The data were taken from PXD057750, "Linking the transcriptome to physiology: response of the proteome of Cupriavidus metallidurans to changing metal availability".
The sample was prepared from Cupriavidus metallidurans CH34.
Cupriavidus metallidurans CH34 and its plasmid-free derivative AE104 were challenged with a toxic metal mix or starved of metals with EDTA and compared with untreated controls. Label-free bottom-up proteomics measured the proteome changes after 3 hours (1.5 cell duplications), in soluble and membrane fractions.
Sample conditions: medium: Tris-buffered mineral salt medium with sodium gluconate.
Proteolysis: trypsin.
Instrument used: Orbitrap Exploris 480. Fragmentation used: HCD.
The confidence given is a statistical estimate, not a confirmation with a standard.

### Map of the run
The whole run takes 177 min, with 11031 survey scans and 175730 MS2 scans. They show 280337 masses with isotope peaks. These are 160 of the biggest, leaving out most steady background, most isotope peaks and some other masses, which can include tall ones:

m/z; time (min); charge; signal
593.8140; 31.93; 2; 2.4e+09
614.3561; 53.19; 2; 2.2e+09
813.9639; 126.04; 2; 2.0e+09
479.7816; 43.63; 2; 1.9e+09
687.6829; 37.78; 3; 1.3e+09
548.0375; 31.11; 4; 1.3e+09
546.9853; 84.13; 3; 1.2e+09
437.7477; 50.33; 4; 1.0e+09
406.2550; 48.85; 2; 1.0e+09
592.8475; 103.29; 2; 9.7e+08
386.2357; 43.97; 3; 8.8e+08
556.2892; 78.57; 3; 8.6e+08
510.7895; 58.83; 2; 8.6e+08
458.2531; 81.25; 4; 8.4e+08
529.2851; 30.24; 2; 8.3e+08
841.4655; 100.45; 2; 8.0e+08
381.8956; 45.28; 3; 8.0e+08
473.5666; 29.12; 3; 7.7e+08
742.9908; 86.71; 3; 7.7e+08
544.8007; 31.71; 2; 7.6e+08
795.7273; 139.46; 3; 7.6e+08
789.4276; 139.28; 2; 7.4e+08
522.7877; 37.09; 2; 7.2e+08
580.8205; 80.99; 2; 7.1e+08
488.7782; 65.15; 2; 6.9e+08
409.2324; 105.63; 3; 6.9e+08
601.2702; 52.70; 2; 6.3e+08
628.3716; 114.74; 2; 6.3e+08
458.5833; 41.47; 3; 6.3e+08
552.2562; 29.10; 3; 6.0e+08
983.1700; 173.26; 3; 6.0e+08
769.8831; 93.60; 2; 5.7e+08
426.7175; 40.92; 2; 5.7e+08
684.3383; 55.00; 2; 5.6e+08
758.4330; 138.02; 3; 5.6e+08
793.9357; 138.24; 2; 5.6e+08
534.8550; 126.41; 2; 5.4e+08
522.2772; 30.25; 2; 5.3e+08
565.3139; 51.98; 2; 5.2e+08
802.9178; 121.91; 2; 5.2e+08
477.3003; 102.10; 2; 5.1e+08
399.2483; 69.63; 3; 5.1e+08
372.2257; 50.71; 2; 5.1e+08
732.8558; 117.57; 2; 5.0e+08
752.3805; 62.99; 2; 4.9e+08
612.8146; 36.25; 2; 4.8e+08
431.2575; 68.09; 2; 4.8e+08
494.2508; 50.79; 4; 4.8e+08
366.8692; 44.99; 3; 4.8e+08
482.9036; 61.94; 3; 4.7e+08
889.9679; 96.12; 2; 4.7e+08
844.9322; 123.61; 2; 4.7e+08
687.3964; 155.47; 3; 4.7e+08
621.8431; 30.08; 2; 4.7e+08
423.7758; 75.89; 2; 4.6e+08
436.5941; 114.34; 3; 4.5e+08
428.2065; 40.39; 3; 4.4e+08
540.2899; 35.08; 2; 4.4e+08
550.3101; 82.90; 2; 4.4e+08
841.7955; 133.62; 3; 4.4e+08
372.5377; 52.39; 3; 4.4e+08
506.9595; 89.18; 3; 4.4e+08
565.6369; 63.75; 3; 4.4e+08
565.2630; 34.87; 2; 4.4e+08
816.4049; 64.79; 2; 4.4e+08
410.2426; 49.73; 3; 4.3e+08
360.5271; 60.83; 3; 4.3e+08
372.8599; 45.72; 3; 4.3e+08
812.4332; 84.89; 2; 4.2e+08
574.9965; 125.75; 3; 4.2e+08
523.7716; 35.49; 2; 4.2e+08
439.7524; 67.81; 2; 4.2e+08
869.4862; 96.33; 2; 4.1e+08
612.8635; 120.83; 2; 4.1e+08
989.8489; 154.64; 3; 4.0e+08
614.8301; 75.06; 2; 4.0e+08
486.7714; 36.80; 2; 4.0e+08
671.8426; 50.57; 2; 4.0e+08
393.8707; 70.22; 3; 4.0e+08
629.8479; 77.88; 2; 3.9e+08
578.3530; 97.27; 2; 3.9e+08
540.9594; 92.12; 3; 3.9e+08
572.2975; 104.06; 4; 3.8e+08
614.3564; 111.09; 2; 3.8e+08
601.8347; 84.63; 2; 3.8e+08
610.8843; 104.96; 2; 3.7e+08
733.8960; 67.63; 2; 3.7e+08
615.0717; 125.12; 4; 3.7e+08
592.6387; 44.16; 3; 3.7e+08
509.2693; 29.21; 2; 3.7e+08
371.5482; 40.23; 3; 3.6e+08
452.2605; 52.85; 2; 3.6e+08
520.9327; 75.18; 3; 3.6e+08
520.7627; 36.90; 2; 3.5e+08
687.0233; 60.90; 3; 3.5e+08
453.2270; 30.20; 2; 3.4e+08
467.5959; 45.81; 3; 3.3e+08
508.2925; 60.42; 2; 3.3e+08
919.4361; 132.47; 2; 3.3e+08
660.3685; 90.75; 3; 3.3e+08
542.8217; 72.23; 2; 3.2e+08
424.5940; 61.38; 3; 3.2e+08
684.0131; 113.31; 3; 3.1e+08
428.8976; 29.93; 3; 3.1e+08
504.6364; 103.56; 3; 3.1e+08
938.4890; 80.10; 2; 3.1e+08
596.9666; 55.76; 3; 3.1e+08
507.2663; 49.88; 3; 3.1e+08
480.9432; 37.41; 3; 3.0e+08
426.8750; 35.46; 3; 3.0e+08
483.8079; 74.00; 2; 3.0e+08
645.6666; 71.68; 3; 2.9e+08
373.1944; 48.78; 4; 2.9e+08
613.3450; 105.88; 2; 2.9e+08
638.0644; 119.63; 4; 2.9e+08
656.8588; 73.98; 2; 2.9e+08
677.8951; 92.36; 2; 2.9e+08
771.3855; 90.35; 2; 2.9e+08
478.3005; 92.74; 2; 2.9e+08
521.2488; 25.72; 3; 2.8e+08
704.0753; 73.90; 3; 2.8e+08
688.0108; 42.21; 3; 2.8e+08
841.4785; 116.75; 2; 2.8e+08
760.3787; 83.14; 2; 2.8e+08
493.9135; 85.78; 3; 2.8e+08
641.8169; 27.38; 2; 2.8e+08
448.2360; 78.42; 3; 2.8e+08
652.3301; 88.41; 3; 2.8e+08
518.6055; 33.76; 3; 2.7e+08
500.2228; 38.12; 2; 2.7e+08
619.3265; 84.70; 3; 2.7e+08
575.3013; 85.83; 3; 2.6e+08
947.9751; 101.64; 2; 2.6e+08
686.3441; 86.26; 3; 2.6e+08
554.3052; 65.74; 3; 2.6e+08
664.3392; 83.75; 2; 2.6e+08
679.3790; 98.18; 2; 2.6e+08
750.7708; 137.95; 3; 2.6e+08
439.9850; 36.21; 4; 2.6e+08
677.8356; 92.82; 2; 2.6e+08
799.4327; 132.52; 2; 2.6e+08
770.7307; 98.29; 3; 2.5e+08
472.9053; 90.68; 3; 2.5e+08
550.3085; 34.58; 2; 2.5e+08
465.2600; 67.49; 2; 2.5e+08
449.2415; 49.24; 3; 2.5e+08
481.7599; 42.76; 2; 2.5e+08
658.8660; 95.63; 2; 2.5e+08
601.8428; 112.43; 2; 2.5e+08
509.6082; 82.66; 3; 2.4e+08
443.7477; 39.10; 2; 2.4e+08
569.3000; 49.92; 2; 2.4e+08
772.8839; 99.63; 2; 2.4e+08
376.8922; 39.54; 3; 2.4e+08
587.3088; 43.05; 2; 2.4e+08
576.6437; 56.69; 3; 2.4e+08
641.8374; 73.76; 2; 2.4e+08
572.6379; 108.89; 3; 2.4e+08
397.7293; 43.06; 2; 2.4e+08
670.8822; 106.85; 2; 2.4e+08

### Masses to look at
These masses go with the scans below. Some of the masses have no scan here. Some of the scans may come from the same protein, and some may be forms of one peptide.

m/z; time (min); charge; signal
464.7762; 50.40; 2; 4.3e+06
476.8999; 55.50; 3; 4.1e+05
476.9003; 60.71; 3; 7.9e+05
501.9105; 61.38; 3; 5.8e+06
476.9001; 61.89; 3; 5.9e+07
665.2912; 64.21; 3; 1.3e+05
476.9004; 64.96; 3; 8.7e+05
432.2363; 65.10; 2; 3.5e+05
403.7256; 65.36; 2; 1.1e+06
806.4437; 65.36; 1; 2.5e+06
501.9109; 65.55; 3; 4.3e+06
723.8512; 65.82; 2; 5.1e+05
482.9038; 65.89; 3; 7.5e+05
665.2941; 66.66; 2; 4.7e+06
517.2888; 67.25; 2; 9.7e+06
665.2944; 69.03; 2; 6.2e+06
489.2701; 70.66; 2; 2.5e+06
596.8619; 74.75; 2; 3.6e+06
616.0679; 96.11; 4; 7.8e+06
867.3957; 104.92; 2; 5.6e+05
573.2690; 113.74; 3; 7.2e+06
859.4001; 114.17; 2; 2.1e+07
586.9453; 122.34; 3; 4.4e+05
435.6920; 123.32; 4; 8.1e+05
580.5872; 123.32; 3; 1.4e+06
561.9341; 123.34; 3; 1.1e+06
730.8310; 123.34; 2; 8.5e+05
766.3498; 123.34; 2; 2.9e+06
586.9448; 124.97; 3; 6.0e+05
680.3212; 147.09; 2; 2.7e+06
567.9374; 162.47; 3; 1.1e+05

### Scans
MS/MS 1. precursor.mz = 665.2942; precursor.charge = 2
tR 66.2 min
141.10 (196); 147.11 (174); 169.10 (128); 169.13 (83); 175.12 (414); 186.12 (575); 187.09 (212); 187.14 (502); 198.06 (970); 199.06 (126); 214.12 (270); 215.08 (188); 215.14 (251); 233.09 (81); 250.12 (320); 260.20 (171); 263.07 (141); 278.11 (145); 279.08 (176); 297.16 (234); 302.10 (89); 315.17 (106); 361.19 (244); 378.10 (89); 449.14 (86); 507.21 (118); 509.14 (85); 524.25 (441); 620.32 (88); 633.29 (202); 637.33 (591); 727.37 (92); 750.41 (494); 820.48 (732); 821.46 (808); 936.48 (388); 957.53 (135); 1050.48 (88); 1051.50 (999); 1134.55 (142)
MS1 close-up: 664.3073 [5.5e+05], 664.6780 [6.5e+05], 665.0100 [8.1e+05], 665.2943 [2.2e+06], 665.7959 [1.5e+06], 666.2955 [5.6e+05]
Top candidate: M[+15.9949]MDDALLYGER (55%); MM[+15.9949]DDALLYGER (40%)
Localization is not certain.
Protein: Glutamate and aspartate transporter subunit periplasmic-binding component of ABC superfamily (gltI, Q1LRE1)
Matched peaks, assuming the first: 175.12 (y1), 215.08 (b2-CH4SO), 279.08 (b2), 302.10 (int DDA), 507.21 (y4-NH3), 509.14 (b4), 524.25 (y4), 633.29 (p-CH4SO 2+), 637.33 (y5), 750.41 (y6), 936.48 (y8), 1051.50 (y9)

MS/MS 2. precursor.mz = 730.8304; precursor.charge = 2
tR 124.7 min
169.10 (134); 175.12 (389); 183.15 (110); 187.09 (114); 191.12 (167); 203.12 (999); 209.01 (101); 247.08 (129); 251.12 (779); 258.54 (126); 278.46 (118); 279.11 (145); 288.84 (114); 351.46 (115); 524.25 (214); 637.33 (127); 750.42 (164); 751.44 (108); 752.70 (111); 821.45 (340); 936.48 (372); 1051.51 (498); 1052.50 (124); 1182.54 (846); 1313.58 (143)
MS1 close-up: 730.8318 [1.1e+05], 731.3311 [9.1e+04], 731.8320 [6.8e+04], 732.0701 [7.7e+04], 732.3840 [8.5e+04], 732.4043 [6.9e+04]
Top candidate: FMMDDALLYGER (99%)
Protein: Glutamate and aspartate transporter subunit periplasmic-binding component of ABC superfamily (gltI, Q1LRE1)
Matched peaks: 175.12 (y1), 247.08 (int MD), 251.12 (a2), 279.11 (b2), 524.25 (y4), 637.33 (y5), 750.42 (y6), 821.45 (y7), 936.48 (y8), 1051.51 (y9), 1182.54 (y10), 1313.58 (y11)

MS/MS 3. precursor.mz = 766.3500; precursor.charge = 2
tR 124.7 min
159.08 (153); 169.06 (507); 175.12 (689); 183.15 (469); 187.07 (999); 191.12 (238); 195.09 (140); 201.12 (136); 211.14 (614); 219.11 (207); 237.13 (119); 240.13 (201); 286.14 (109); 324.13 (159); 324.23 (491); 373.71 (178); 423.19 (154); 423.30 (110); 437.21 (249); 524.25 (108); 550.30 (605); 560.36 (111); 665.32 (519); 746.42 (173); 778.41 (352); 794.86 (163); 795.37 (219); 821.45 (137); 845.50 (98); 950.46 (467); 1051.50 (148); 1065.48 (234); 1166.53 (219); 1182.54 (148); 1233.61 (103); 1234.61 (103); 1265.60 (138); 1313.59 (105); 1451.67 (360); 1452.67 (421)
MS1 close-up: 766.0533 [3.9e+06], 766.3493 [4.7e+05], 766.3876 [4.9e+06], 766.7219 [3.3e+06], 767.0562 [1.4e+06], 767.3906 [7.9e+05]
Compared with scan 2, this peptide measures about 71.04 Da heavier. The two peak together, so the shorter may have broken off the longer in the ion source. Shared peaks include that scan's y1, y4, y7, y9, y10 and y11.
Top candidate: AFMMDDALLYGER (99%)
Protein: Glutamate and aspartate transporter subunit periplasmic-binding component of ABC superfamily (gltI, Q1LRE1)
Matched peaks: 175.12 (y1), 191.12 (a2), 219.11 (b2), 524.25 (y4), 821.45 (y7), 1051.50 (y9), 1182.54 (y10), 1313.59 (y11)

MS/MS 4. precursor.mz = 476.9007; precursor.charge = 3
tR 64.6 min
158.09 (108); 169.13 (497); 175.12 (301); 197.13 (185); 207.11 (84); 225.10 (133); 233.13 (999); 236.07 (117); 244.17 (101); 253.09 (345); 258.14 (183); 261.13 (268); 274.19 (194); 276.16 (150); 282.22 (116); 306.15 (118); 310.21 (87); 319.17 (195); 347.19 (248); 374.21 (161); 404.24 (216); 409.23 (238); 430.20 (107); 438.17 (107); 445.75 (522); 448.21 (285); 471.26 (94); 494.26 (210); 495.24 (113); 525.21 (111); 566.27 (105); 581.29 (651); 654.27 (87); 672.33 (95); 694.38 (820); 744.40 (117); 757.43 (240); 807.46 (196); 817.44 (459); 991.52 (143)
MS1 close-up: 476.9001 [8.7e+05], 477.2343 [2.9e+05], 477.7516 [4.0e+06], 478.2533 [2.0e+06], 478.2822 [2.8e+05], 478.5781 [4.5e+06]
Top candidate: DHGQSFLT[-18.0106]LESGR (85%)
Protein: Glutamate and aspartate transporter subunit periplasmic-binding component of ABC superfamily (gltI, Q1LRE1)
Matched peaks: 158.09 (y1-NH3), 175.12 (y1), 225.10 (a2), 253.09 (b2), 310.21 (int LT[-18.0106]L), 319.17 (y3), 430.20 (y4-H2O), 438.17 (b4), 448.21 (y4), 525.21 (b5), 654.27 (b6-H2O), 757.43 (y7), 991.52 (y9)

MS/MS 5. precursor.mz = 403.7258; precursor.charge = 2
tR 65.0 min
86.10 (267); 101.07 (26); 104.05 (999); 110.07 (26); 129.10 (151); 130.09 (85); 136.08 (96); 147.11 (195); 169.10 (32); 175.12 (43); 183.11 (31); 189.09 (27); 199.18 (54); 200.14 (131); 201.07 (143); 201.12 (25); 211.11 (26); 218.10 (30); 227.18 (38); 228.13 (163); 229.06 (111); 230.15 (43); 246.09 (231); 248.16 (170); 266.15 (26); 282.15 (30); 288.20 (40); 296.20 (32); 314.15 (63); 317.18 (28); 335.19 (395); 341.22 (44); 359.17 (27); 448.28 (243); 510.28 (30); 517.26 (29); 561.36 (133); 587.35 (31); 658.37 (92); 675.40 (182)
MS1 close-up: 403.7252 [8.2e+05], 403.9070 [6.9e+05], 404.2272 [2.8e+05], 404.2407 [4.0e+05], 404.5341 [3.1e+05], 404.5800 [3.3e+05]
Top candidate: MNIISTK (99%)
Protein: Glutamate and aspartate transporter subunit periplasmic-binding component of ABC superfamily (gltI, Q1LRE1)
Matched peaks: 86.10 (immonium L/I), 104.05 (immonium M), 129.10 (y1-H2O), 130.09 (y1-NH3), 147.11 (y1), 183.11 (int IS-H2O), 189.09 (int ST), 199.18 (int II-CO), 200.14 (int NI-CO), 201.12 (int IS), 218.10 (a2), 227.18 (int II), 228.13 (int NI), 229.06 (b2-NH3), 230.15 (y2-H2O), 246.09 (b2), 248.16 (y2), 317.18 (y3-H2O), 335.19 (y3), 341.22 (int NII), 359.17 (b3), 448.28 (y4), 561.36 (y5), 658.37 (y6-NH3), 675.40 (y6)

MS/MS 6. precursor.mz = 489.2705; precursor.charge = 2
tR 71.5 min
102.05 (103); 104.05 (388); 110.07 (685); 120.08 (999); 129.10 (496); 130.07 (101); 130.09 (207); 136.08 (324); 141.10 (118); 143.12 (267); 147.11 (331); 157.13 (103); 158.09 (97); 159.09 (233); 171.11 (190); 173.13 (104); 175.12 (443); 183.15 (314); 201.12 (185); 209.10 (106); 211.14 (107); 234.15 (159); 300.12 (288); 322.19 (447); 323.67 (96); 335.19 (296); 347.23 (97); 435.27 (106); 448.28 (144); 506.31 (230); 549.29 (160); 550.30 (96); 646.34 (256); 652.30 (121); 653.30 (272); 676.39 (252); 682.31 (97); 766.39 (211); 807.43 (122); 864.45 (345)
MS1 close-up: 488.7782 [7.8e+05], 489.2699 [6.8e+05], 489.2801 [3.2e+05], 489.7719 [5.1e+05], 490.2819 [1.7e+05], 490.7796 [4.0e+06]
Relative to scan 5, the neutral mass is about 171.09 Da heavier. Shared peaks include scan 5's y1, y3 and y4.
Top candidate: LGMN[+0.9840]IISTK (95%)
Protein: Glutamate and aspartate transporter subunit periplasmic-binding component of ABC superfamily (gltI, Q1LRE1)
Matched peaks: 104.05 (immonium M), 129.10 (y1-H2O), 130.09 (y1-NH3), 143.12 (a2), 147.11 (y1), 171.11 (b2), 335.19 (y3), 448.28 (y4), 676.39 (y6), 807.43 (y7), 864.45 (y8)

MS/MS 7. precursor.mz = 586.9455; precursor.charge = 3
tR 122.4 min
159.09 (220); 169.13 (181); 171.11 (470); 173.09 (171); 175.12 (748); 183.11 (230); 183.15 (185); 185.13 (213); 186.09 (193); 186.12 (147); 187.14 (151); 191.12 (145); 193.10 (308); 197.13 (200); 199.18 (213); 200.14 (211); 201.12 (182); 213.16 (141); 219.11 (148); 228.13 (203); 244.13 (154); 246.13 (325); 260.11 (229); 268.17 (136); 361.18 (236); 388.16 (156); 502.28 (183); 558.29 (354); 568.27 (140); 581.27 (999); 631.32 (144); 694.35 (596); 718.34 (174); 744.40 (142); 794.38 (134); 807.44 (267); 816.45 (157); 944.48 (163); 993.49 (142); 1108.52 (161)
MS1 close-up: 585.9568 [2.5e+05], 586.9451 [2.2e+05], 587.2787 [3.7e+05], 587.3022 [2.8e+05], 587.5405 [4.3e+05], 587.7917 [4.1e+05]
Top candidate: AVAFMMDDALLYGE[+57.0215]R (60%)
Protein: Glutamate and aspartate transporter subunit periplasmic-binding component of ABC superfamily (gltI, Q1LRE1), if the peptide is right
Matched peaks: 171.11 (b2), 175.12 (y1), 361.18 (y2), 581.27 (y4), 694.35 (y5), 807.44 (y6), 993.49 (y8), 1108.52 (y9)

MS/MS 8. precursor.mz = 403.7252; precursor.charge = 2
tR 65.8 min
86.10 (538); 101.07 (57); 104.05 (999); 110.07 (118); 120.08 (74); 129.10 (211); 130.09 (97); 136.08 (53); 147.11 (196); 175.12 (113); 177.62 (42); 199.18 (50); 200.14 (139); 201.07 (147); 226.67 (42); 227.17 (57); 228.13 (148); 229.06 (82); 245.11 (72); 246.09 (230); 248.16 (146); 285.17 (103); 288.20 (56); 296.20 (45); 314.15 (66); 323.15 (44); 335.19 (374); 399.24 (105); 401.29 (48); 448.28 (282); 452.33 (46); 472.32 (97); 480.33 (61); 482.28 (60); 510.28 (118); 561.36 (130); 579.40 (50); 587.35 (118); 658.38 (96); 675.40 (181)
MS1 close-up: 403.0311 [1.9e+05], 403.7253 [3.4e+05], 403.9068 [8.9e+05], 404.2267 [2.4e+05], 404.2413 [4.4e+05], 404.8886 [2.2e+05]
The same precursor as scan 5. The peaks in common include that scan's b2, y1, y2, y3, y4, y5 and y6.
Top candidate: MNIISTK (99%)
Protein: Glutamate and aspartate transporter subunit periplasmic-binding component of ABC superfamily (gltI, Q1LRE1)
Matched peaks: 86.10 (immonium L/I), 104.05 (immonium M), 129.10 (y1-H2O), 130.09 (y1-NH3), 147.11 (y1), 199.18 (int II-CO), 200.14 (int NI-CO), 227.17 (int II), 228.13 (int NI), 229.06 (b2-NH3), 246.09 (b2), 248.16 (y2), 335.19 (y3), 448.28 (y4), 561.36 (y5), 658.38 (y6-NH3), 675.40 (y6)

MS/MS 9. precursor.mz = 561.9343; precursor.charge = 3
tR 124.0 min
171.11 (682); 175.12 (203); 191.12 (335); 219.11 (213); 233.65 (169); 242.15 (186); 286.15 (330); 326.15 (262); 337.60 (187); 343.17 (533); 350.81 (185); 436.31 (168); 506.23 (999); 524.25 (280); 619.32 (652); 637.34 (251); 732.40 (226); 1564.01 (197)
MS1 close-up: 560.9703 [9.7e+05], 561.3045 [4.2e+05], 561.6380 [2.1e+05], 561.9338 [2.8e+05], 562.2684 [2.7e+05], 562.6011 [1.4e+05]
Top candidate: no reliable match

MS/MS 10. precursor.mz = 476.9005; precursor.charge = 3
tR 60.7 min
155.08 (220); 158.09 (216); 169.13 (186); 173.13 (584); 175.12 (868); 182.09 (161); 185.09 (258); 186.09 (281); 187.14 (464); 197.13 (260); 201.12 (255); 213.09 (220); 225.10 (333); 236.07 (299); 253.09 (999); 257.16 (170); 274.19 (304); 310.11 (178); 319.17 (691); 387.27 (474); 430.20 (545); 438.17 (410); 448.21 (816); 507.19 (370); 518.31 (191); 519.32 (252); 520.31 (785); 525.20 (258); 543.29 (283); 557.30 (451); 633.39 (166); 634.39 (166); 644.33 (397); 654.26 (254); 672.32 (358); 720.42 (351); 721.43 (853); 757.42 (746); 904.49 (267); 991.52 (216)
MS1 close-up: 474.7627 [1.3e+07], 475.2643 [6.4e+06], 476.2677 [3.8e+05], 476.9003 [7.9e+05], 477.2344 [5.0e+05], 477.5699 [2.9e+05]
The same precursor as scan 4, but 4 min earlier. Shared peaks include scan 4's b2, b4, b5, y1, y3, y4, y7 and y9.
Top candidate: DHGQSFLT[-18.0106]LESGR (60%); DHGQSFLTLE[-18.0106]SGR (20%)
Localization is not certain.
Protein: Glutamate and aspartate transporter subunit periplasmic-binding component of ABC superfamily (gltI, Q1LRE1), if the peptide is right
Matched peaks, assuming the first: 158.09 (y1-NH3), 169.13 (int LT[-18.0106]-CO), 175.12 (y1), 186.09 (int GQ), 197.13 (int LT[-18.0106]), 225.10 (a2), 253.09 (b2), 310.11 (b3), 319.17 (y3), 430.20 (y4-H2O), 438.17 (b4), 448.21 (y4), 507.19 (b5-H2O), 525.20 (b5), 543.29 (y5-H2O), 644.33 (y6), 654.26 (b6-H2O), 757.42 (y7), 904.49 (y8), 991.52 (y9)

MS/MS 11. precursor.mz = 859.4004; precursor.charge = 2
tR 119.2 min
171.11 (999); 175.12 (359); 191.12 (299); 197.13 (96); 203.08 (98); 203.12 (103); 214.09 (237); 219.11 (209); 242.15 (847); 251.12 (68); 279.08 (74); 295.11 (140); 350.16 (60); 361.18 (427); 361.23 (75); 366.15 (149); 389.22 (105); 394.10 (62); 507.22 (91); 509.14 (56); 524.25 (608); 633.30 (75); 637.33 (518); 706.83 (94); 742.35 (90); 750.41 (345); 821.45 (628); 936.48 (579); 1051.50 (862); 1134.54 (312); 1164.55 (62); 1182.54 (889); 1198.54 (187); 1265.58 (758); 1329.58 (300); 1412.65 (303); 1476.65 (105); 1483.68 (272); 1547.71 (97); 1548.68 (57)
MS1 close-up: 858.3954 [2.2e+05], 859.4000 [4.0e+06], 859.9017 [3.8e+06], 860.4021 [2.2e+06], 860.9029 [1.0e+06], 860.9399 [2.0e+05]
Compared with scan 3, the neutral mass is about 186.10 Da heavier. Shared peaks include scan 3's y1, y4, y7, y9 and y10.
Top candidate: AVAFM[+15.9949]MDDALLYGER (55%); AVAFMM[+15.9949]DDALLYGER (45%)
Localization is not certain.
Protein: Glutamate and aspartate transporter subunit periplasmic-binding component of ABC superfamily (gltI, Q1LRE1)
Matched peaks, assuming the first: 171.11 (b2), 175.12 (y1), 191.12 (int AF-CO), 219.11 (int AF), 242.15 (b3), 279.08 (int M[+15.9949]M), 295.11 (int FM[+15.9949]), 361.18 (y3), 361.23 (a4), 366.15 (int AFM[+15.9949]), 389.22 (b4), 507.22 (y4-NH3), 509.14 (int M[+15.9949]MDD), 524.25 (y4), 637.33 (y5), 750.41 (y6), 821.45 (y7), 936.48 (y8), 1051.50 (y9), 1182.54 (y10), 1265.58 (y11-CH4SO), 1329.58 (y11), 1412.65 (y12-CH4SO), 1476.65 (y12), 1483.68 (y13-CH4SO)

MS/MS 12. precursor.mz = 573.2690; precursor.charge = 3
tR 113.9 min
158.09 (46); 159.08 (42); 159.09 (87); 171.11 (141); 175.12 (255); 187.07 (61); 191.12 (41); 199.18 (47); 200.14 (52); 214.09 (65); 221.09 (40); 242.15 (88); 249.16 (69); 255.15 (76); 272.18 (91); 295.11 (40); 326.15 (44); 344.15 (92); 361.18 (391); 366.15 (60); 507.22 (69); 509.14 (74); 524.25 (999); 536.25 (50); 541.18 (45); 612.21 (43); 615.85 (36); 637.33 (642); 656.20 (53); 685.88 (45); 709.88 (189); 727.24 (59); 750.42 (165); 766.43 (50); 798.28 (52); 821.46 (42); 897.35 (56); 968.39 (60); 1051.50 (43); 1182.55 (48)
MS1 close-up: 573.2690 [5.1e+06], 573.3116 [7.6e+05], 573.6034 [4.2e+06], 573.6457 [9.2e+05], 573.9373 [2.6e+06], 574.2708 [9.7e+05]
Relative to scan 3, this peptide measures about 186.10 Da heavier. The peaks in common include scan 3's y1, y4, y7, y9 and y10.
Top candidate: AVAFM[+15.9949]MDDALLYGER (98%)
Protein: Glutamate and aspartate transporter subunit periplasmic-binding component of ABC superfamily (gltI, Q1LRE1)
Matched peaks: 158.09 (y1-NH3), 159.08 (int DA-CO), 171.11 (b2), 175.12 (y1), 187.07 (int DA), 221.09 (int YG), 242.15 (b3), 295.11 (int FM[+15.9949]), 344.15 (y3-NH3), 361.18 (y3), 366.15 (int AFM[+15.9949]), 507.22 (y4-NH3), 509.14 (int M[+15.9949]MDD), 524.25 (y4), 536.25 (b5), 541.18 (int FM[+15.9949]MD), 637.33 (y5), 750.42 (y6), 821.46 (y7), 897.35 (b8), 968.39 (b9), 1051.50 (y9), 1182.55 (y10)

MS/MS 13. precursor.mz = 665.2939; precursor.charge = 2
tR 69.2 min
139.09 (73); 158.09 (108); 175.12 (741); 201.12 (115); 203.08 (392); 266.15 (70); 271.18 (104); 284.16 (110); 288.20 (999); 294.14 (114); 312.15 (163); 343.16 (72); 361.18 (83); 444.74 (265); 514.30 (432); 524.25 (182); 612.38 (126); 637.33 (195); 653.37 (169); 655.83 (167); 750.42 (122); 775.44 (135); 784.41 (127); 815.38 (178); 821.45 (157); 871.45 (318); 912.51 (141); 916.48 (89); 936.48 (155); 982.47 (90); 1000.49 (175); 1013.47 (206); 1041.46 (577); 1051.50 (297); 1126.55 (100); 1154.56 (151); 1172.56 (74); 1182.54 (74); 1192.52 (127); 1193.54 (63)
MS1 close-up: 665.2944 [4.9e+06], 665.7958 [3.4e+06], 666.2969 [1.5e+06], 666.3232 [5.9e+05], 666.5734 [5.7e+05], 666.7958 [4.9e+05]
Relative to scan 12, this peptide measures about 388.21 Da lighter. Recurring here: that scan's y1, y3, y4, y5, y6, y7, y9 and y10.
Top candidate: M[+15.9949]MDDALLYGER (95%)
Protein: Glutamate and aspartate transporter subunit periplasmic-binding component of ABC superfamily (gltI, Q1LRE1)
Matched peaks: 158.09 (y1-NH3), 175.12 (y1), 361.18 (y3), 524.25 (y4), 637.33 (y5), 750.42 (y6), 821.45 (y7), 936.48 (y8), 1051.50 (y9), 1182.54 (y10)

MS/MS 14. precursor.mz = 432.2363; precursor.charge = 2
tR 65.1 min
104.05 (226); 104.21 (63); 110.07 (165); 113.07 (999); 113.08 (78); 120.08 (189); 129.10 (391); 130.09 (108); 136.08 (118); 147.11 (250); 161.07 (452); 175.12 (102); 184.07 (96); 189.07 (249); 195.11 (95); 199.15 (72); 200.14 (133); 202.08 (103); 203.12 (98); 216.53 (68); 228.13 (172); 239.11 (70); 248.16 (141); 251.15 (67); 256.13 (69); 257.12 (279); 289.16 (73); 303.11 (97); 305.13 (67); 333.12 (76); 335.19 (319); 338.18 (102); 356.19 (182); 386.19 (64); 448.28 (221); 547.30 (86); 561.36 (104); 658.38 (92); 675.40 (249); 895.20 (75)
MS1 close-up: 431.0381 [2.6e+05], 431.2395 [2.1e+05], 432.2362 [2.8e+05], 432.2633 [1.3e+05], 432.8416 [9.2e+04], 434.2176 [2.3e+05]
Compared with scan 5, this peptide measures about 57.02 Da heavier. Shared peaks include that scan's y1, y2, y3, y4, y5 and y6. Shifted by that mass: that scan's b2 to 303.11 (b3 here).
Top candidate: GMNIISTK (99%)
Protein: Glutamate and aspartate transporter subunit periplasmic-binding component of ABC superfamily (gltI, Q1LRE1)
Matched peaks: 104.05 (immonium M), 129.10 (y1-H2O), 130.09 (y1-NH3), 147.11 (y1), 161.07 (a2), 189.07 (b2), 248.16 (y2), 303.11 (b3), 335.19 (y3), 448.28 (y4), 561.36 (y5), 675.40 (y6)

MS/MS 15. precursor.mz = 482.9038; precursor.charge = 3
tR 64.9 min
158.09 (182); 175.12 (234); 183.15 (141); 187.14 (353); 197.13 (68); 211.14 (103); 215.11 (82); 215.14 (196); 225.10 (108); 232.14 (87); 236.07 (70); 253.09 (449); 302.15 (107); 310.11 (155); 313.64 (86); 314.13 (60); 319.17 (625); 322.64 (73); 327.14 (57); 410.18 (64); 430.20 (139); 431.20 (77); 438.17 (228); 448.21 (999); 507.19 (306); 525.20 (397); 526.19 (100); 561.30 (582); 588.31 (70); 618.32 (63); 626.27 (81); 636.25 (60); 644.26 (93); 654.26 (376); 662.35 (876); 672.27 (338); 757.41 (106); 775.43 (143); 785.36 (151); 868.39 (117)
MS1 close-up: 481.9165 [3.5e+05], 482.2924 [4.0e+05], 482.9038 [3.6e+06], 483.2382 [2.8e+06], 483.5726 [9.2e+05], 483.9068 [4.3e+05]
Relative to scan 4, the neutral mass is about 18.01 Da heavier. The peaks in common include scan 4's b2, b4, b5, y1, y3 and y4. Moved by the same mass: that scan's y7 to 775.43.
Top candidate: DHGQSFLTLESGR (99%)
Protein: Glutamate and aspartate transporter subunit periplasmic-binding component of ABC superfamily (gltI, Q1LRE1)
Matched peaks: 158.09 (y1-NH3), 175.12 (y1), 187.14 (int LT-CO), 197.13 (int LT-H2O), 215.11 (y2-NH3), 215.14 (int LT), 225.10 (a2), 232.14 (y2), 253.09 (b2), 302.15 (y3-NH3), 310.11 (b3), 319.17 (y3), 410.18 (a4), 430.20 (y4-H2O), 438.17 (b4), 448.21 (y4), 507.19 (b5-H2O), 525.20 (b5), 561.30 (y5), 654.26 (b6-H2O), 662.35 (y6), 672.27 (b6), 757.41 (y7-H2O), 775.43 (y7), 785.36 (b7), 868.39 (b8-H2O)

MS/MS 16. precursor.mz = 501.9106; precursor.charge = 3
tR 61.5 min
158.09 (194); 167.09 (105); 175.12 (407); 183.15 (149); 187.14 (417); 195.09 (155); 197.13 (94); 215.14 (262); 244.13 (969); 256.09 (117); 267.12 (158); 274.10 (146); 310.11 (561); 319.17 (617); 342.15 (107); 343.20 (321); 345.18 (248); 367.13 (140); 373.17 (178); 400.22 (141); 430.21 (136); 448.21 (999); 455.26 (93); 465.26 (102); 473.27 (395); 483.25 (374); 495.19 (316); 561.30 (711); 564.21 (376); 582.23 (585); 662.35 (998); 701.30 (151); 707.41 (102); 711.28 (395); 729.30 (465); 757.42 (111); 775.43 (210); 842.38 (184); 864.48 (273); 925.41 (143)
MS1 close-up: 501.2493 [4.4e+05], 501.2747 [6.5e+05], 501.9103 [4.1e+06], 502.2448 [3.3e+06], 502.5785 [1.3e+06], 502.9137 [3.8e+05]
Compared with scan 15, the neutral mass is about 57.02 Da heavier. The peaks in common include scan 15's y1, y3, y4, y5, y6 and y7. Moved by the same mass: scan 15's b2 to 310.11, b3 to 367.13, b4 to 495.19, b5 to 582.23, b6 to 729.30.
Top candidate: [+57.0215]-DHGQSFLTLESGR (65%); DH[+57.0215]GQSFLTLESGR (5%)
Localization is not certain.
Protein: Glutamate and aspartate transporter subunit periplasmic-binding component of ABC superfamily (gltI, Q1LRE1), if the peptide is right
Matched peaks, assuming the first: 158.09 (y1-NH3), 167.09 (int HG-CO), 175.12 (y1), 187.14 (int LT-CO), 195.09 (int HG), 197.13 (int LT-H2O), 215.14 (int LT), 256.09 (int ESG-H2O), 274.10 (int ESG), 310.11 (b2), 319.17 (y3), 367.13 (b3), 430.21 (y4-H2O), 448.21 (y4), 495.19 (b4), 561.30 (y5), 564.21 (b5-H2O), 582.23 (b5), 662.35 (y6), 701.30 (a6), 711.28 (b6-H2O), 729.30 (b6), 757.42 (y7-H2O), 775.43 (y7), 842.38 (b7), 925.41 (b8-H2O)

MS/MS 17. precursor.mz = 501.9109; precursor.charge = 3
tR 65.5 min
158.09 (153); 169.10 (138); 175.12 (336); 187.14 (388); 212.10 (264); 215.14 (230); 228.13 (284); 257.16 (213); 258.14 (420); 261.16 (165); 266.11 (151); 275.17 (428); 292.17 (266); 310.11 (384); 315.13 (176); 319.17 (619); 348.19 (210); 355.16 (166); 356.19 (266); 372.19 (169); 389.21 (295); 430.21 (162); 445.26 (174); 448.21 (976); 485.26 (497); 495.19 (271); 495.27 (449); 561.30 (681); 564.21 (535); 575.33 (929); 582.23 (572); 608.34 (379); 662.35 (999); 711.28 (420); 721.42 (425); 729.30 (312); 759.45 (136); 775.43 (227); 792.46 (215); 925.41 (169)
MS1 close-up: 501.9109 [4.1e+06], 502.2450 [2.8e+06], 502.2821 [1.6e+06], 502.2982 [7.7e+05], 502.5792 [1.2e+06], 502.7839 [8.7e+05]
Top candidate: [+57.0215]-DHGQSFLTLESGR (50%); DH[+57.0215]GQSFLTLESGR (25%)
Localization is not certain.
Protein: Glutamate and aspartate transporter subunit periplasmic-binding component of ABC superfamily (gltI, Q1LRE1), if the peptide is right
Matched peaks, assuming the first: 158.09 (y1-NH3), 175.12 (y1), 187.14 (int LT-CO), 215.14 (int LT), 310.11 (b2), 319.17 (y3), 430.21 (y4-H2O), 448.21 (y4), 495.19 (b4), 561.30 (y5), 564.21 (b5-H2O), 582.23 (b5), 662.35 (y6), 711.28 (b6-H2O), 729.30 (b6), 775.43 (y7), 925.41 (b8-H2O)

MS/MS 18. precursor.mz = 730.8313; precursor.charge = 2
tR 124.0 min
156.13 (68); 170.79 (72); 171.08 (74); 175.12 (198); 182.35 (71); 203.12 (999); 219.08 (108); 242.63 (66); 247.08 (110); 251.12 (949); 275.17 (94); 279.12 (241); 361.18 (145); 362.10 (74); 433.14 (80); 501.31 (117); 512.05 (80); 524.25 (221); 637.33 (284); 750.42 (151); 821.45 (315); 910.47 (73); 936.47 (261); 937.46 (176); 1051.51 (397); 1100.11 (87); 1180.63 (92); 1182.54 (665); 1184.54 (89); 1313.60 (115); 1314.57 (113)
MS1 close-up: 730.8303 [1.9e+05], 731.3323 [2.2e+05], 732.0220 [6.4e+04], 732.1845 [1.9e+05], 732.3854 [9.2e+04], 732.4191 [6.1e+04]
The same precursor as scan 2. Recurring here: that scan's y4, y5, y6, y7, y8, y9, y10 and y11.
Top candidate: FMMDDALLYGER (99%)
Protein: Glutamate and aspartate transporter subunit periplasmic-binding component of ABC superfamily (gltI, Q1LRE1)
Matched peaks: 175.12 (y1), 219.08 (int MD-CO), 247.08 (int MD), 251.12 (a2), 279.12 (b2), 361.18 (y3), 362.10 (int MDD), 433.14 (int MDDA), 524.25 (y4), 637.33 (y5), 750.42 (y6), 821.45 (y7), 936.47 (y8), 1051.51 (y9), 1182.54 (y10), 1313.60 (y11)

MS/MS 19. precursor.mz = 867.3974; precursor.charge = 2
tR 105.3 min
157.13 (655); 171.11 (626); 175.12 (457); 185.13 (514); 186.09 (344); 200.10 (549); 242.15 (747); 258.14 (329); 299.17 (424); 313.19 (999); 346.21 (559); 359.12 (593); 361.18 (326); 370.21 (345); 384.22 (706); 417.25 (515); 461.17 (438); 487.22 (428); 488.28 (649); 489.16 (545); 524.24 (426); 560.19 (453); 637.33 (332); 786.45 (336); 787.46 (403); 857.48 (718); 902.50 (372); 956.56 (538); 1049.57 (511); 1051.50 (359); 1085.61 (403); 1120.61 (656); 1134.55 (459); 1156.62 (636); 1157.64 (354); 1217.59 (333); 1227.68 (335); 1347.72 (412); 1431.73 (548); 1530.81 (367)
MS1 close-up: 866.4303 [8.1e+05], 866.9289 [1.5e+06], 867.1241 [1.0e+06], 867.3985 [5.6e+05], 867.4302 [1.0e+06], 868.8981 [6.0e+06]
Relative to scan 12, this peptide measures about 16.00 Da heavier. Recurring here: scan 12's b2, b3, y1, y3, y4, y5 and y9.
Top candidate: AVAFM[+15.9949]M[+15.9949]DDALLYGER (99%)
Protein: Glutamate and aspartate transporter subunit periplasmic-binding component of ABC superfamily (gltI, Q1LRE1)
Matched peaks: 171.11 (b2), 175.12 (y1), 242.15 (b3), 361.18 (y3), 524.24 (y4), 637.33 (y5), 1051.50 (y9)
Likely interfering peptide: QDDFAAEVAAQVAAAQK (2+), giving 359.12 (b3), 488.28 (y5), 786.45 (y8), 857.48 (y9), 1156.62 (y12)

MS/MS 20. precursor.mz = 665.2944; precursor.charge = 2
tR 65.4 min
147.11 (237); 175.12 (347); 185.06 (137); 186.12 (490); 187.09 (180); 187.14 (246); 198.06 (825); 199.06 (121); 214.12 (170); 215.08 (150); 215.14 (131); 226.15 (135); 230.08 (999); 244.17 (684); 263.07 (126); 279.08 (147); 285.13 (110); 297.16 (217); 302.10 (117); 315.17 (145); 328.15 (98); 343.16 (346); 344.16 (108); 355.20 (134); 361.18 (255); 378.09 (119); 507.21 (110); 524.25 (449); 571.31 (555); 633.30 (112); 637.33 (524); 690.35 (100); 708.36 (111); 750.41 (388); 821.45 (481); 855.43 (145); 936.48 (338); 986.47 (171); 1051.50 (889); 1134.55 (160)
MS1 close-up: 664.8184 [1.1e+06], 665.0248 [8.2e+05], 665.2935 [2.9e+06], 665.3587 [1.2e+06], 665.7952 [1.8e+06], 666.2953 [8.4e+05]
The same precursor as scan 13, but 4 min earlier. A modification may sit on another residue here, which would move the fragments between the two sites. Shared peaks include scan 13's y1, y3, y4, y5, y6, y7, y8 and y9.
Top candidate: MM[+15.9949]DDALLYGER (55%); M[+15.9949]MDDALLYGER (45%)
Localization is not certain.
Protein: Glutamate and aspartate transporter subunit periplasmic-binding component of ABC superfamily (gltI, Q1LRE1)
Matched peaks, assuming the first: 175.12 (y1), 215.08 (b2-CH4SO), 279.08 (b2), 302.10 (int DDA), 344.16 (y3-NH3), 361.18 (y3), 378.09 (int M[+15.9949]DD), 507.21 (y4-NH3), 524.25 (y4), 633.30 (p-CH4SO 2+), 637.33 (y5), 750.41 (y6), 821.45 (y7), 936.48 (y8), 1051.50 (y9)

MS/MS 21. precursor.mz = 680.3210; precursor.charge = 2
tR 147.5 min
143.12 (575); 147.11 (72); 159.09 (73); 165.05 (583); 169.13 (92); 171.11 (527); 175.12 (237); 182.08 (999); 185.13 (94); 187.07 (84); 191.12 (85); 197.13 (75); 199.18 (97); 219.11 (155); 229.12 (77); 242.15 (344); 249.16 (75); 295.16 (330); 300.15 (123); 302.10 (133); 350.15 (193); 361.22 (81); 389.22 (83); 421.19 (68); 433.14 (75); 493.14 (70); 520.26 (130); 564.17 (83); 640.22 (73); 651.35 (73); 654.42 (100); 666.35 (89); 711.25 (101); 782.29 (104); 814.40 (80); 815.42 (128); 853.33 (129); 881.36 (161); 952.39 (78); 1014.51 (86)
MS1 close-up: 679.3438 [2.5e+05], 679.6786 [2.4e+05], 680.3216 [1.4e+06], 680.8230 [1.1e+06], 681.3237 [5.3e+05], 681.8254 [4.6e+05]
Top candidate: AVAFMMDDALLY (99%)
Protein: Glutamate and aspartate transporter subunit periplasmic-binding component of ABC superfamily (gltI, Q1LRE1)
Matched peaks: 143.12 (a2), 171.11 (b2), 182.08 (y1), 185.13 (int AL), 187.07 (int DA), 191.12 (int AF-CO), 219.11 (int AF), 242.15 (b3), 295.16 (y2), 300.15 (int DAL), 302.10 (int DDA), 350.15 (int AFM), 361.22 (a4), 389.22 (b4), 433.14 (int MDDA), 493.14 (int MMDD), 520.26 (b5), 952.39 (b9)

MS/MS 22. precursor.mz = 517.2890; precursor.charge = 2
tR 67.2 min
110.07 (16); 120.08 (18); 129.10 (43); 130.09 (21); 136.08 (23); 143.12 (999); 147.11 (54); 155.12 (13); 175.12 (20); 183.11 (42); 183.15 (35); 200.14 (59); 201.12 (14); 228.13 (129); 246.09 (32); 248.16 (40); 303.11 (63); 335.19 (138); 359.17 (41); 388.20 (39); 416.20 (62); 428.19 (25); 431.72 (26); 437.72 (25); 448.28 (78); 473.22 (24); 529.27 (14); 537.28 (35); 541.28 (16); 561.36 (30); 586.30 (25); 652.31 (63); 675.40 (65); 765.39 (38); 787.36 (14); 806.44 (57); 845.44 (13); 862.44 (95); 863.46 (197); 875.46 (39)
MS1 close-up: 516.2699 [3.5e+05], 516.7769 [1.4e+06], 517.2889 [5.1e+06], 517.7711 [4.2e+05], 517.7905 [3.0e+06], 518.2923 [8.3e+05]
Against scan 6, this peptide measures about 56.04 Da heavier. The peaks in common include that scan's y1, y3 and y4. Shifted by that mass: that scan's y7 to 863.46 (y8 here).
Top candidate: [+57.0215]-LGMNIISTK (85%)
Protein: Glutamate and aspartate transporter subunit periplasmic-binding component of ABC superfamily (gltI, Q1LRE1)
Matched peaks: 129.10 (y1-H2O), 130.09 (y1-NH3), 143.12 (a1), 147.11 (y1), 183.11 (int IS-H2O), 200.14 (a2), 201.12 (int IS), 228.13 (b2), 246.09 (int MN), 248.16 (y2), 303.11 (int GMN), 335.19 (y3), 359.17 (b3), 416.20 (int GMNI), 448.28 (y4), 473.22 (b4), 561.36 (y5), 586.30 (b5), 675.40 (y6), 806.44 (y7), 863.46 (y8)

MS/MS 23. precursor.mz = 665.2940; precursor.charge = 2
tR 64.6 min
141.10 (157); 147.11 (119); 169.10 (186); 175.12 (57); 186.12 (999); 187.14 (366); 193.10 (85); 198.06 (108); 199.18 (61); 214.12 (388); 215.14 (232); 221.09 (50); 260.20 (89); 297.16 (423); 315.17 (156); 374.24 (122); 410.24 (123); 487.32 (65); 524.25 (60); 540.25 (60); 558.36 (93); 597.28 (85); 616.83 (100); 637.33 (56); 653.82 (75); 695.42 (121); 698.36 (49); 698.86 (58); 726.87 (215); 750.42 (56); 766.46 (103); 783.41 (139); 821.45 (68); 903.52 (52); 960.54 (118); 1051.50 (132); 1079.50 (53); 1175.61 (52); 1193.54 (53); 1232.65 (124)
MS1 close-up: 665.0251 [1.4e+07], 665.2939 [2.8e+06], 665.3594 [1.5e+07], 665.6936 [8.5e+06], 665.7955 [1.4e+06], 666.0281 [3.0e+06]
Top candidate: M[+15.9949]MDDALLYGER (45%); MM[+15.9949]DDALLYGER (45%)
Localization is not certain.
Protein: Glutamate and aspartate transporter subunit periplasmic-binding component of ABC superfamily (gltI, Q1LRE1)
Matched peaks, assuming the first: 175.12 (y1), 524.25 (y4), 637.33 (y5), 750.42 (y6), 821.45 (y7), 1051.50 (y9)

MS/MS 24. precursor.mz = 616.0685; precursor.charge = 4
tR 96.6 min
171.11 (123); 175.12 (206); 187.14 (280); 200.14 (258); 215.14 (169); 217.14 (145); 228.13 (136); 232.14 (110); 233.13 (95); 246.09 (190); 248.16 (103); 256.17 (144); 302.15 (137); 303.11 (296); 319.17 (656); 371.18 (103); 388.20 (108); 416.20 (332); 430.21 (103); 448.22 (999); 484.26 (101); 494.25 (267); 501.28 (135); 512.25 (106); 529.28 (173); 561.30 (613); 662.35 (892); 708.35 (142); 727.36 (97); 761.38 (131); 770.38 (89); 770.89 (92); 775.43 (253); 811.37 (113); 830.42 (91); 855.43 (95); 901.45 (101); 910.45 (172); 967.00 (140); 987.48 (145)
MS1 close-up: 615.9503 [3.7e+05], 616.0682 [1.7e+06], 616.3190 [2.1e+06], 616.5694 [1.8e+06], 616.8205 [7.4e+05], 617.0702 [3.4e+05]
Relative to scan 15, this peptide measures about 1014.56 Da heavier. Shared peaks include that scan's y1, y2, y3, y4, y5, y6 and y7.
Top candidate: LGMNIISTK[+57.0215]DHGQSFLTLESGR (50%); LGMNIISTKDH[+57.0215]GQSFLTLESGR (15%)
Localization is not certain.
Protein: Glutamate and aspartate transporter subunit periplasmic-binding component of ABC superfamily (gltI, Q1LRE1), if the peptide is right
Matched peaks, assuming the first: 171.11 (b2), 175.12 (y1), 187.14 (int LT-CO), 200.14 (int NI-CO), 215.14 (int LT), 228.13 (int NI), 232.14 (y2), 246.09 (int MN), 303.11 (int GMN), 319.17 (y3), 388.20 (a4), 416.20 (b4), 430.21 (y4-H2O), 448.22 (y4), 501.28 (a5), 512.25 (b5-NH3), 529.28 (b5), 561.30 (y5), 662.35 (y6), 761.38 (b14-H2O 2+), 770.38 (b14 2+), 770.89 (b14 2+ 13C), 775.43 (y7), 901.45 (y16-H2O 2+), 910.45 (y16 2+), 967.00 (y17 2+)

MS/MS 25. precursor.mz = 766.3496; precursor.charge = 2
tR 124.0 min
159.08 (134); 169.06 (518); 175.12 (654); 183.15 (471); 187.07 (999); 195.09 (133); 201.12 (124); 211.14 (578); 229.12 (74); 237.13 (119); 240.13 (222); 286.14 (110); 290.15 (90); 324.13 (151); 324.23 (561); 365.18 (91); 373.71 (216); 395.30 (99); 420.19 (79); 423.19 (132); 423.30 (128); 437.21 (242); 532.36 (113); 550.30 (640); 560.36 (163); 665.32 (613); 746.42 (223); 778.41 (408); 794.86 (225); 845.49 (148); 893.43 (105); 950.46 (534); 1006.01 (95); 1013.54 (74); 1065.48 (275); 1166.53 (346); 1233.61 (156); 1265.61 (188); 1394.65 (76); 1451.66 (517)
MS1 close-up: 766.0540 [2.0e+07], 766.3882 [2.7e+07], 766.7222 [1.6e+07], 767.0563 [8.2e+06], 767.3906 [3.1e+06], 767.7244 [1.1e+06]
Top candidate: AFMMDDALLYGER (30%)
Protein: Glutamate and aspartate transporter subunit periplasmic-binding component of ABC superfamily (gltI, Q1LRE1), if the peptide is right
Matched peaks: 175.12 (y1)

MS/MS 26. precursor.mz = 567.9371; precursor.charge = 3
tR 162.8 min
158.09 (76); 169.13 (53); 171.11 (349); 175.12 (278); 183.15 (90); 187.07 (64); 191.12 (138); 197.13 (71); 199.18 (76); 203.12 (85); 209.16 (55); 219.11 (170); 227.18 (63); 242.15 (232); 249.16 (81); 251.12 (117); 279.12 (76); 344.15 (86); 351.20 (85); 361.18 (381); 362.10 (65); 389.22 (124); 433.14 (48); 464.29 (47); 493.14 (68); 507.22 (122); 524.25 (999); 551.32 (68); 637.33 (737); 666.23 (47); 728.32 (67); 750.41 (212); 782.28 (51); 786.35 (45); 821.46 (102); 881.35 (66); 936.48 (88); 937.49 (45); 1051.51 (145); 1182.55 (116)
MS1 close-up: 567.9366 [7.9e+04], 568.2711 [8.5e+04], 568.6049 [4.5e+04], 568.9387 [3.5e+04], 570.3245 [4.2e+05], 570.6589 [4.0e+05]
Against scan 12, the neutral mass is about 16.00 Da lighter. The peaks in common include scan 12's y1, y3, y4, y5, y6, y7, y9 and y10. Moved by the same mass: that scan's b8 to 881.35.
Top candidate: AVAFMMDDALLYGER (99%)
Protein: Glutamate and aspartate transporter subunit periplasmic-binding component of ABC superfamily (gltI, Q1LRE1)
Matched peaks: 158.09 (y1-NH3), 171.11 (b2), 175.12 (y1), 187.07 (int DA), 191.12 (int AF-CO), 199.18 (int LL-CO), 219.11 (int AF), 227.18 (int LL), 242.15 (b3), 251.12 (int FM-CO), 279.12 (int FM), 344.15 (y3-NH3), 361.18 (y3), 362.10 (int MDD), 389.22 (b4), 433.14 (int MDDA), 493.14 (int MMDD), 507.22 (y4-NH3), 524.25 (y4), 637.33 (y5), 750.41 (y6), 821.46 (y7), 881.35 (b8), 936.48 (y8), 1051.51 (y9), 1182.55 (y10)

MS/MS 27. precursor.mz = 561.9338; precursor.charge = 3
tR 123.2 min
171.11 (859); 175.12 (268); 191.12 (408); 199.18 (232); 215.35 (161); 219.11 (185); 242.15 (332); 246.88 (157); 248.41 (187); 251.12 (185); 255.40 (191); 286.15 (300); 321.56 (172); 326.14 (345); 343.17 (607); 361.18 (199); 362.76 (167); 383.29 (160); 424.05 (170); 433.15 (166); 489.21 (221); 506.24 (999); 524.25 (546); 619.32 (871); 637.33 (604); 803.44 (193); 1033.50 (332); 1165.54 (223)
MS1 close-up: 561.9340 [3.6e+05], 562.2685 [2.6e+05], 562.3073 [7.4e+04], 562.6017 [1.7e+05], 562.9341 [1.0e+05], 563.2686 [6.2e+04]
Top candidate: no reliable match

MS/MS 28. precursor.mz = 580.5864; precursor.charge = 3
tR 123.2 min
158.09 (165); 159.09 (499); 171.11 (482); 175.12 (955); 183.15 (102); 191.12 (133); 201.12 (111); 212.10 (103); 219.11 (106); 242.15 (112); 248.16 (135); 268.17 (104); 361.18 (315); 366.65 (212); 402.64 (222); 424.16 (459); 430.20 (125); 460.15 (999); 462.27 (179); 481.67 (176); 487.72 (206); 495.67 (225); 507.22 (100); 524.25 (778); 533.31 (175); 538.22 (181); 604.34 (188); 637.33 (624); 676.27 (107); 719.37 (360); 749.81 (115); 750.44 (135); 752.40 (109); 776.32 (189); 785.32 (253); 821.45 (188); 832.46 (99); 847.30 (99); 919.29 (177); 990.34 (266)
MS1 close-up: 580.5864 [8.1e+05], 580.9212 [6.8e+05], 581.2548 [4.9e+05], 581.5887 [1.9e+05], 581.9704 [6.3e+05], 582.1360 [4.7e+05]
Relative to scan 26, the neutral mass is about 37.95 Da heavier. The peaks in common include scan 26's b2, b3, y1, y3, y4, y5 and y7. Moved by the same mass: scan 26's b8 to 919.29.
Top candidate: AVAFMMDDALLYGER and a calcium ion in place of two protons (+37.947 Da), position not fixed by the fragments (90%)
Protein: Glutamate and aspartate transporter subunit periplasmic-binding component of ABC superfamily (gltI, Q1LRE1)
Matched peaks: 158.09 (y1-NH3), 171.11 (b2), 175.12 (y1), 191.12 (int AF-CO), 219.11 (int AF), 242.15 (b3), 361.18 (y3), 507.22 (y4-NH3), 524.25 (y4), 637.33 (y5), 676.27 (y11 2+), 749.81 (y12 2+), 776.32 (y13-H2O 2+), 785.32 (y13 2+), 821.45 (y7), 919.29 (b8), 990.34 (b9)

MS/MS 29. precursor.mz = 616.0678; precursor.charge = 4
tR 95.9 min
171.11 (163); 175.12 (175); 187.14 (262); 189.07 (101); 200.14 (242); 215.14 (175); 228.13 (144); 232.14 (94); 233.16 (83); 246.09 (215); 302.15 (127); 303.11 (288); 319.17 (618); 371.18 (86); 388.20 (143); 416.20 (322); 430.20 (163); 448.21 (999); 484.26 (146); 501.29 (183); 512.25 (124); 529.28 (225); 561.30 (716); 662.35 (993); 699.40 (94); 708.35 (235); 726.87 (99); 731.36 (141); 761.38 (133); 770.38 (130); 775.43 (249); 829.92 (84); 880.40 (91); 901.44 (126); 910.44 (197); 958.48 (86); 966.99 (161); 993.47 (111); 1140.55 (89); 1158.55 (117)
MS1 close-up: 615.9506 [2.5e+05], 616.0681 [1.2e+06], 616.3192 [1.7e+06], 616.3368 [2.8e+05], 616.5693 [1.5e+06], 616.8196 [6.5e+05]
Compared with scan 15, this peptide measures about 1014.55 Da heavier. The peaks in common include scan 15's y1, y2, y3, y4, y5, y6 and y7.
Top candidate: LGMNIISTK[+57.0215]DHGQSFLTLESGR (50%); LGMNIISTKDH[+57.0215]GQSFLTLESGR (15%)
Localization is not certain.
Protein: Glutamate and aspartate transporter subunit periplasmic-binding component of ABC superfamily (gltI, Q1LRE1), if the peptide is right
Matched peaks, assuming the first: 171.11 (b2), 175.12 (y1), 187.14 (int LT-CO), 189.07 (int GM), 200.14 (int NI-CO), 215.14 (int LT), 228.13 (int NI), 232.14 (y2), 246.09 (int MN), 303.11 (int GMN), 319.17 (y3), 388.20 (a4), 416.20 (b4), 430.20 (y4-H2O), 448.21 (y4), 501.29 (a5), 512.25 (b5-NH3), 529.28 (b5), 561.30 (y5), 662.35 (y6), 726.87 (b13 2+), 761.38 (b14-H2O 2+), 770.38 (b14 2+), 775.43 (y7), 901.44 (y16-H2O 2+), 910.44 (y16 2+), 958.48 (y17-NH3 2+), 966.99 (y17 2+)

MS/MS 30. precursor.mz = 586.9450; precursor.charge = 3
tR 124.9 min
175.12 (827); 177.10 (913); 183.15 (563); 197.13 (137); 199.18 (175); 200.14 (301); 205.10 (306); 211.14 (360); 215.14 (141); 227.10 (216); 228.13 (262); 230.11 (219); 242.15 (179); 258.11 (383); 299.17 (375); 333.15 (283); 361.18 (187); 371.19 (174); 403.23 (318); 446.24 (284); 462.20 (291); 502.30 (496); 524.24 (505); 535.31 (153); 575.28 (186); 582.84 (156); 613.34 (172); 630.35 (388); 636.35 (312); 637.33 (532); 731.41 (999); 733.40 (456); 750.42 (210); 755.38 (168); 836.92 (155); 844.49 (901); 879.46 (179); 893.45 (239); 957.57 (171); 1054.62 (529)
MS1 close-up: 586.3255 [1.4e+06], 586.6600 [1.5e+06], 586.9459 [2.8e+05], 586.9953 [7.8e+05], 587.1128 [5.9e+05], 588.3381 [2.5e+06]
Against scan 26, this peptide measures about 57.02 Da heavier. Shared peaks include scan 26's y1, y3, y4 and y5. Shifted by that mass: that scan's b2 to 228.13, b3 to 299.17, b4 to 446.24.
Top candidate: [+57.0215]-AVAFMMDDALLYGER (75%)
Protein: Glutamate and aspartate transporter subunit periplasmic-binding component of ABC superfamily (gltI, Q1LRE1), if the peptide is right
Matched peaks: 175.12 (y1), 200.14 (a2), 228.13 (b2), 299.17 (b3), 361.18 (y3), 446.24 (b4), 524.24 (y4), 637.33 (y5), 733.40 (y6-NH3), 750.42 (y6)

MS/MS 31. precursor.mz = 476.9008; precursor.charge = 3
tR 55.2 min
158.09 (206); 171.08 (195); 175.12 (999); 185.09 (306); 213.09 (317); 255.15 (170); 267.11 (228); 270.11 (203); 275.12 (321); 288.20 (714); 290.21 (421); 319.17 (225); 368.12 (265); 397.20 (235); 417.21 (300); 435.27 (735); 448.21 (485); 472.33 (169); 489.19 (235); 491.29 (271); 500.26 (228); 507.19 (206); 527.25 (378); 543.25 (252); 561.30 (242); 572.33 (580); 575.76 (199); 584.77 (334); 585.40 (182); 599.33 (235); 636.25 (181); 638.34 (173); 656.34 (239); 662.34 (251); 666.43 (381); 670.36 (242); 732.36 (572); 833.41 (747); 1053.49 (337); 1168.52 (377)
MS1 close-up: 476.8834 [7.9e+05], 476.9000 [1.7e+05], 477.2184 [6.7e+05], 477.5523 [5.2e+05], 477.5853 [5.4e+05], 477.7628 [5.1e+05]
Top candidate: D[-18.0106]HGQSFLTLESGR (45%); DHGQS[-18.0106]FLTLESGR (40%)
Localization is not certain.
Protein: Glutamate and aspartate transporter subunit periplasmic-binding component of ABC superfamily (gltI, Q1LRE1)
Matched peaks, assuming the first: 158.09 (y1-NH3), 175.12 (y1), 319.17 (y3), 448.21 (y4), 507.19 (b5), 561.30 (y5), 636.25 (b6-H2O), 662.34 (y6)

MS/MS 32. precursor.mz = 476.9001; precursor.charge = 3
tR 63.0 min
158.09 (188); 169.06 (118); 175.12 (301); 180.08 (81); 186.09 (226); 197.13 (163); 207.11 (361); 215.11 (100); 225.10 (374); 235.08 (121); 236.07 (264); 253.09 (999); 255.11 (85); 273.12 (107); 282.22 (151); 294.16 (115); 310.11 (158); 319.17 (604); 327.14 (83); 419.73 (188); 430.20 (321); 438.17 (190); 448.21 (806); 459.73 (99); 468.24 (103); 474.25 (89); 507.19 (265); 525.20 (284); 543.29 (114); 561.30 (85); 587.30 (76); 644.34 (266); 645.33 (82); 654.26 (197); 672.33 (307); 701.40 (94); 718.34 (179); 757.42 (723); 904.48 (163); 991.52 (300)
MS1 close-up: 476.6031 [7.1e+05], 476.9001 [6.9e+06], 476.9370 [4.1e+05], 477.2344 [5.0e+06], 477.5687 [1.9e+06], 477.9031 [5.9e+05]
The same precursor as scan 4, but 2 min earlier. The peaks in common include that scan's b2, b4, b5, y1, y3, y4, y7 and y9.
Top candidate: DHGQSFLT[-18.0106]LESGR (90%)
Protein: Glutamate and aspartate transporter subunit periplasmic-binding component of ABC superfamily (gltI, Q1LRE1)
Matched peaks: 158.09 (y1-NH3), 175.12 (y1), 186.09 (int GQ), 197.13 (int LT[-18.0106]), 215.11 (y2-NH3), 225.10 (a2), 235.08 (b2-H2O), 253.09 (b2), 255.11 (int GQS-H2O), 273.12 (int GQS), 310.11 (b3), 319.17 (y3), 430.20 (y4-H2O), 438.17 (b4), 448.21 (y4), 507.19 (b5-H2O), 525.20 (b5), 543.29 (y5-H2O), 561.30 (y5), 644.34 (y6), 654.26 (b6-H2O), 757.42 (y7), 904.48 (y8), 991.52 (y9)

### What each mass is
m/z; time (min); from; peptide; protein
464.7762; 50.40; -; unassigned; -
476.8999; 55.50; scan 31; D[-18.0106]HGQSFLTLESGR (site uncertain); gltI
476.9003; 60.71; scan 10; DHGQSFLT[-18.0106]LESGR (uncertain); gltI, if the peptide is right
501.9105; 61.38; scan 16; [+57.0215]-DHGQSFLTLESGR (uncertain); gltI, if the peptide is right
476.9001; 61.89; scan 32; DHGQSFLT[-18.0106]LESGR; gltI
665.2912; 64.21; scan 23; M[+15.9949]MDDALLYGER (site uncertain); gltI
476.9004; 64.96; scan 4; DHGQSFLT[-18.0106]LESGR; gltI
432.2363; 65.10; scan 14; GMNIISTK; gltI
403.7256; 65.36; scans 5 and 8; MNIISTK; gltI
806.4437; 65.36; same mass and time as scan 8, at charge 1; MNIISTK; gltI
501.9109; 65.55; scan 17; [+57.0215]-DHGQSFLTLESGR (only a guess); gltI, if the peptide is right
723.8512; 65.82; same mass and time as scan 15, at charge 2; DHGQSFLTLESGR; gltI
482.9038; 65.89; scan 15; DHGQSFLTLESGR; gltI
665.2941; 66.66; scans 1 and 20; M[+15.9949]MDDALLYGER (site uncertain); gltI
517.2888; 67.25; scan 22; [+57.0215]-LGMNIISTK; gltI
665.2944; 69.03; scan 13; M[+15.9949]MDDALLYGER; gltI
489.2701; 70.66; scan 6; LGMN[+0.9840]IISTK; gltI
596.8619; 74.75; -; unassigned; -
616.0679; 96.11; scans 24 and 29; LGMNIISTK[+57.0215]DHGQSFLTLESGR (uncertain); gltI, if the peptide is right
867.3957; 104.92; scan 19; AVAFM[+15.9949]M[+15.9949]DDALLYGER; gltI
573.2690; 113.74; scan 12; AVAFM[+15.9949]MDDALLYGER; gltI
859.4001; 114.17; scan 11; AVAFM[+15.9949]MDDALLYGER (site uncertain); gltI
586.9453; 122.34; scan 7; AVAFMMDDALLYGE[+57.0215]R (uncertain); gltI, if the peptide is right
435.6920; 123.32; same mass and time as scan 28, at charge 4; AVAFMMDDALLYGER, carrying a calcium ion in place of two protons (+37.947 Da) at an undetermined site; gltI
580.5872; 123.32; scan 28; AVAFMMDDALLYGER, carrying a calcium ion in place of two protons (+37.947 Da) at an undetermined site; gltI
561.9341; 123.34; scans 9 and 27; unassigned; -
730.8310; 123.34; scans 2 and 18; FMMDDALLYGER; gltI
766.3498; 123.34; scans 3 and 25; AFMMDDALLYGER; gltI
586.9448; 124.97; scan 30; [+57.0215]-AVAFMMDDALLYGER (uncertain); gltI, if the peptide is right
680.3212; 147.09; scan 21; AVAFMMDDALLY; gltI
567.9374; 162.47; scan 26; AVAFMMDDALLYGER; gltI

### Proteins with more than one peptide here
- Scans 1, 2, 3, 4, 5, 6, 8, 11, 12, 13, 14, 15, 18, 19, 20, 21, 22, 23, 26, 28, 31 and 32: 9 peptides of Glutamate and aspartate transporter subunit periplasmic-binding component of ABC superfamily (gltI, Q1LRE1). These scans cover residues 174-210 of its 299 residues. Scans 7, 10, 16, 17, 24, 25, 29 and 30 may belong here too.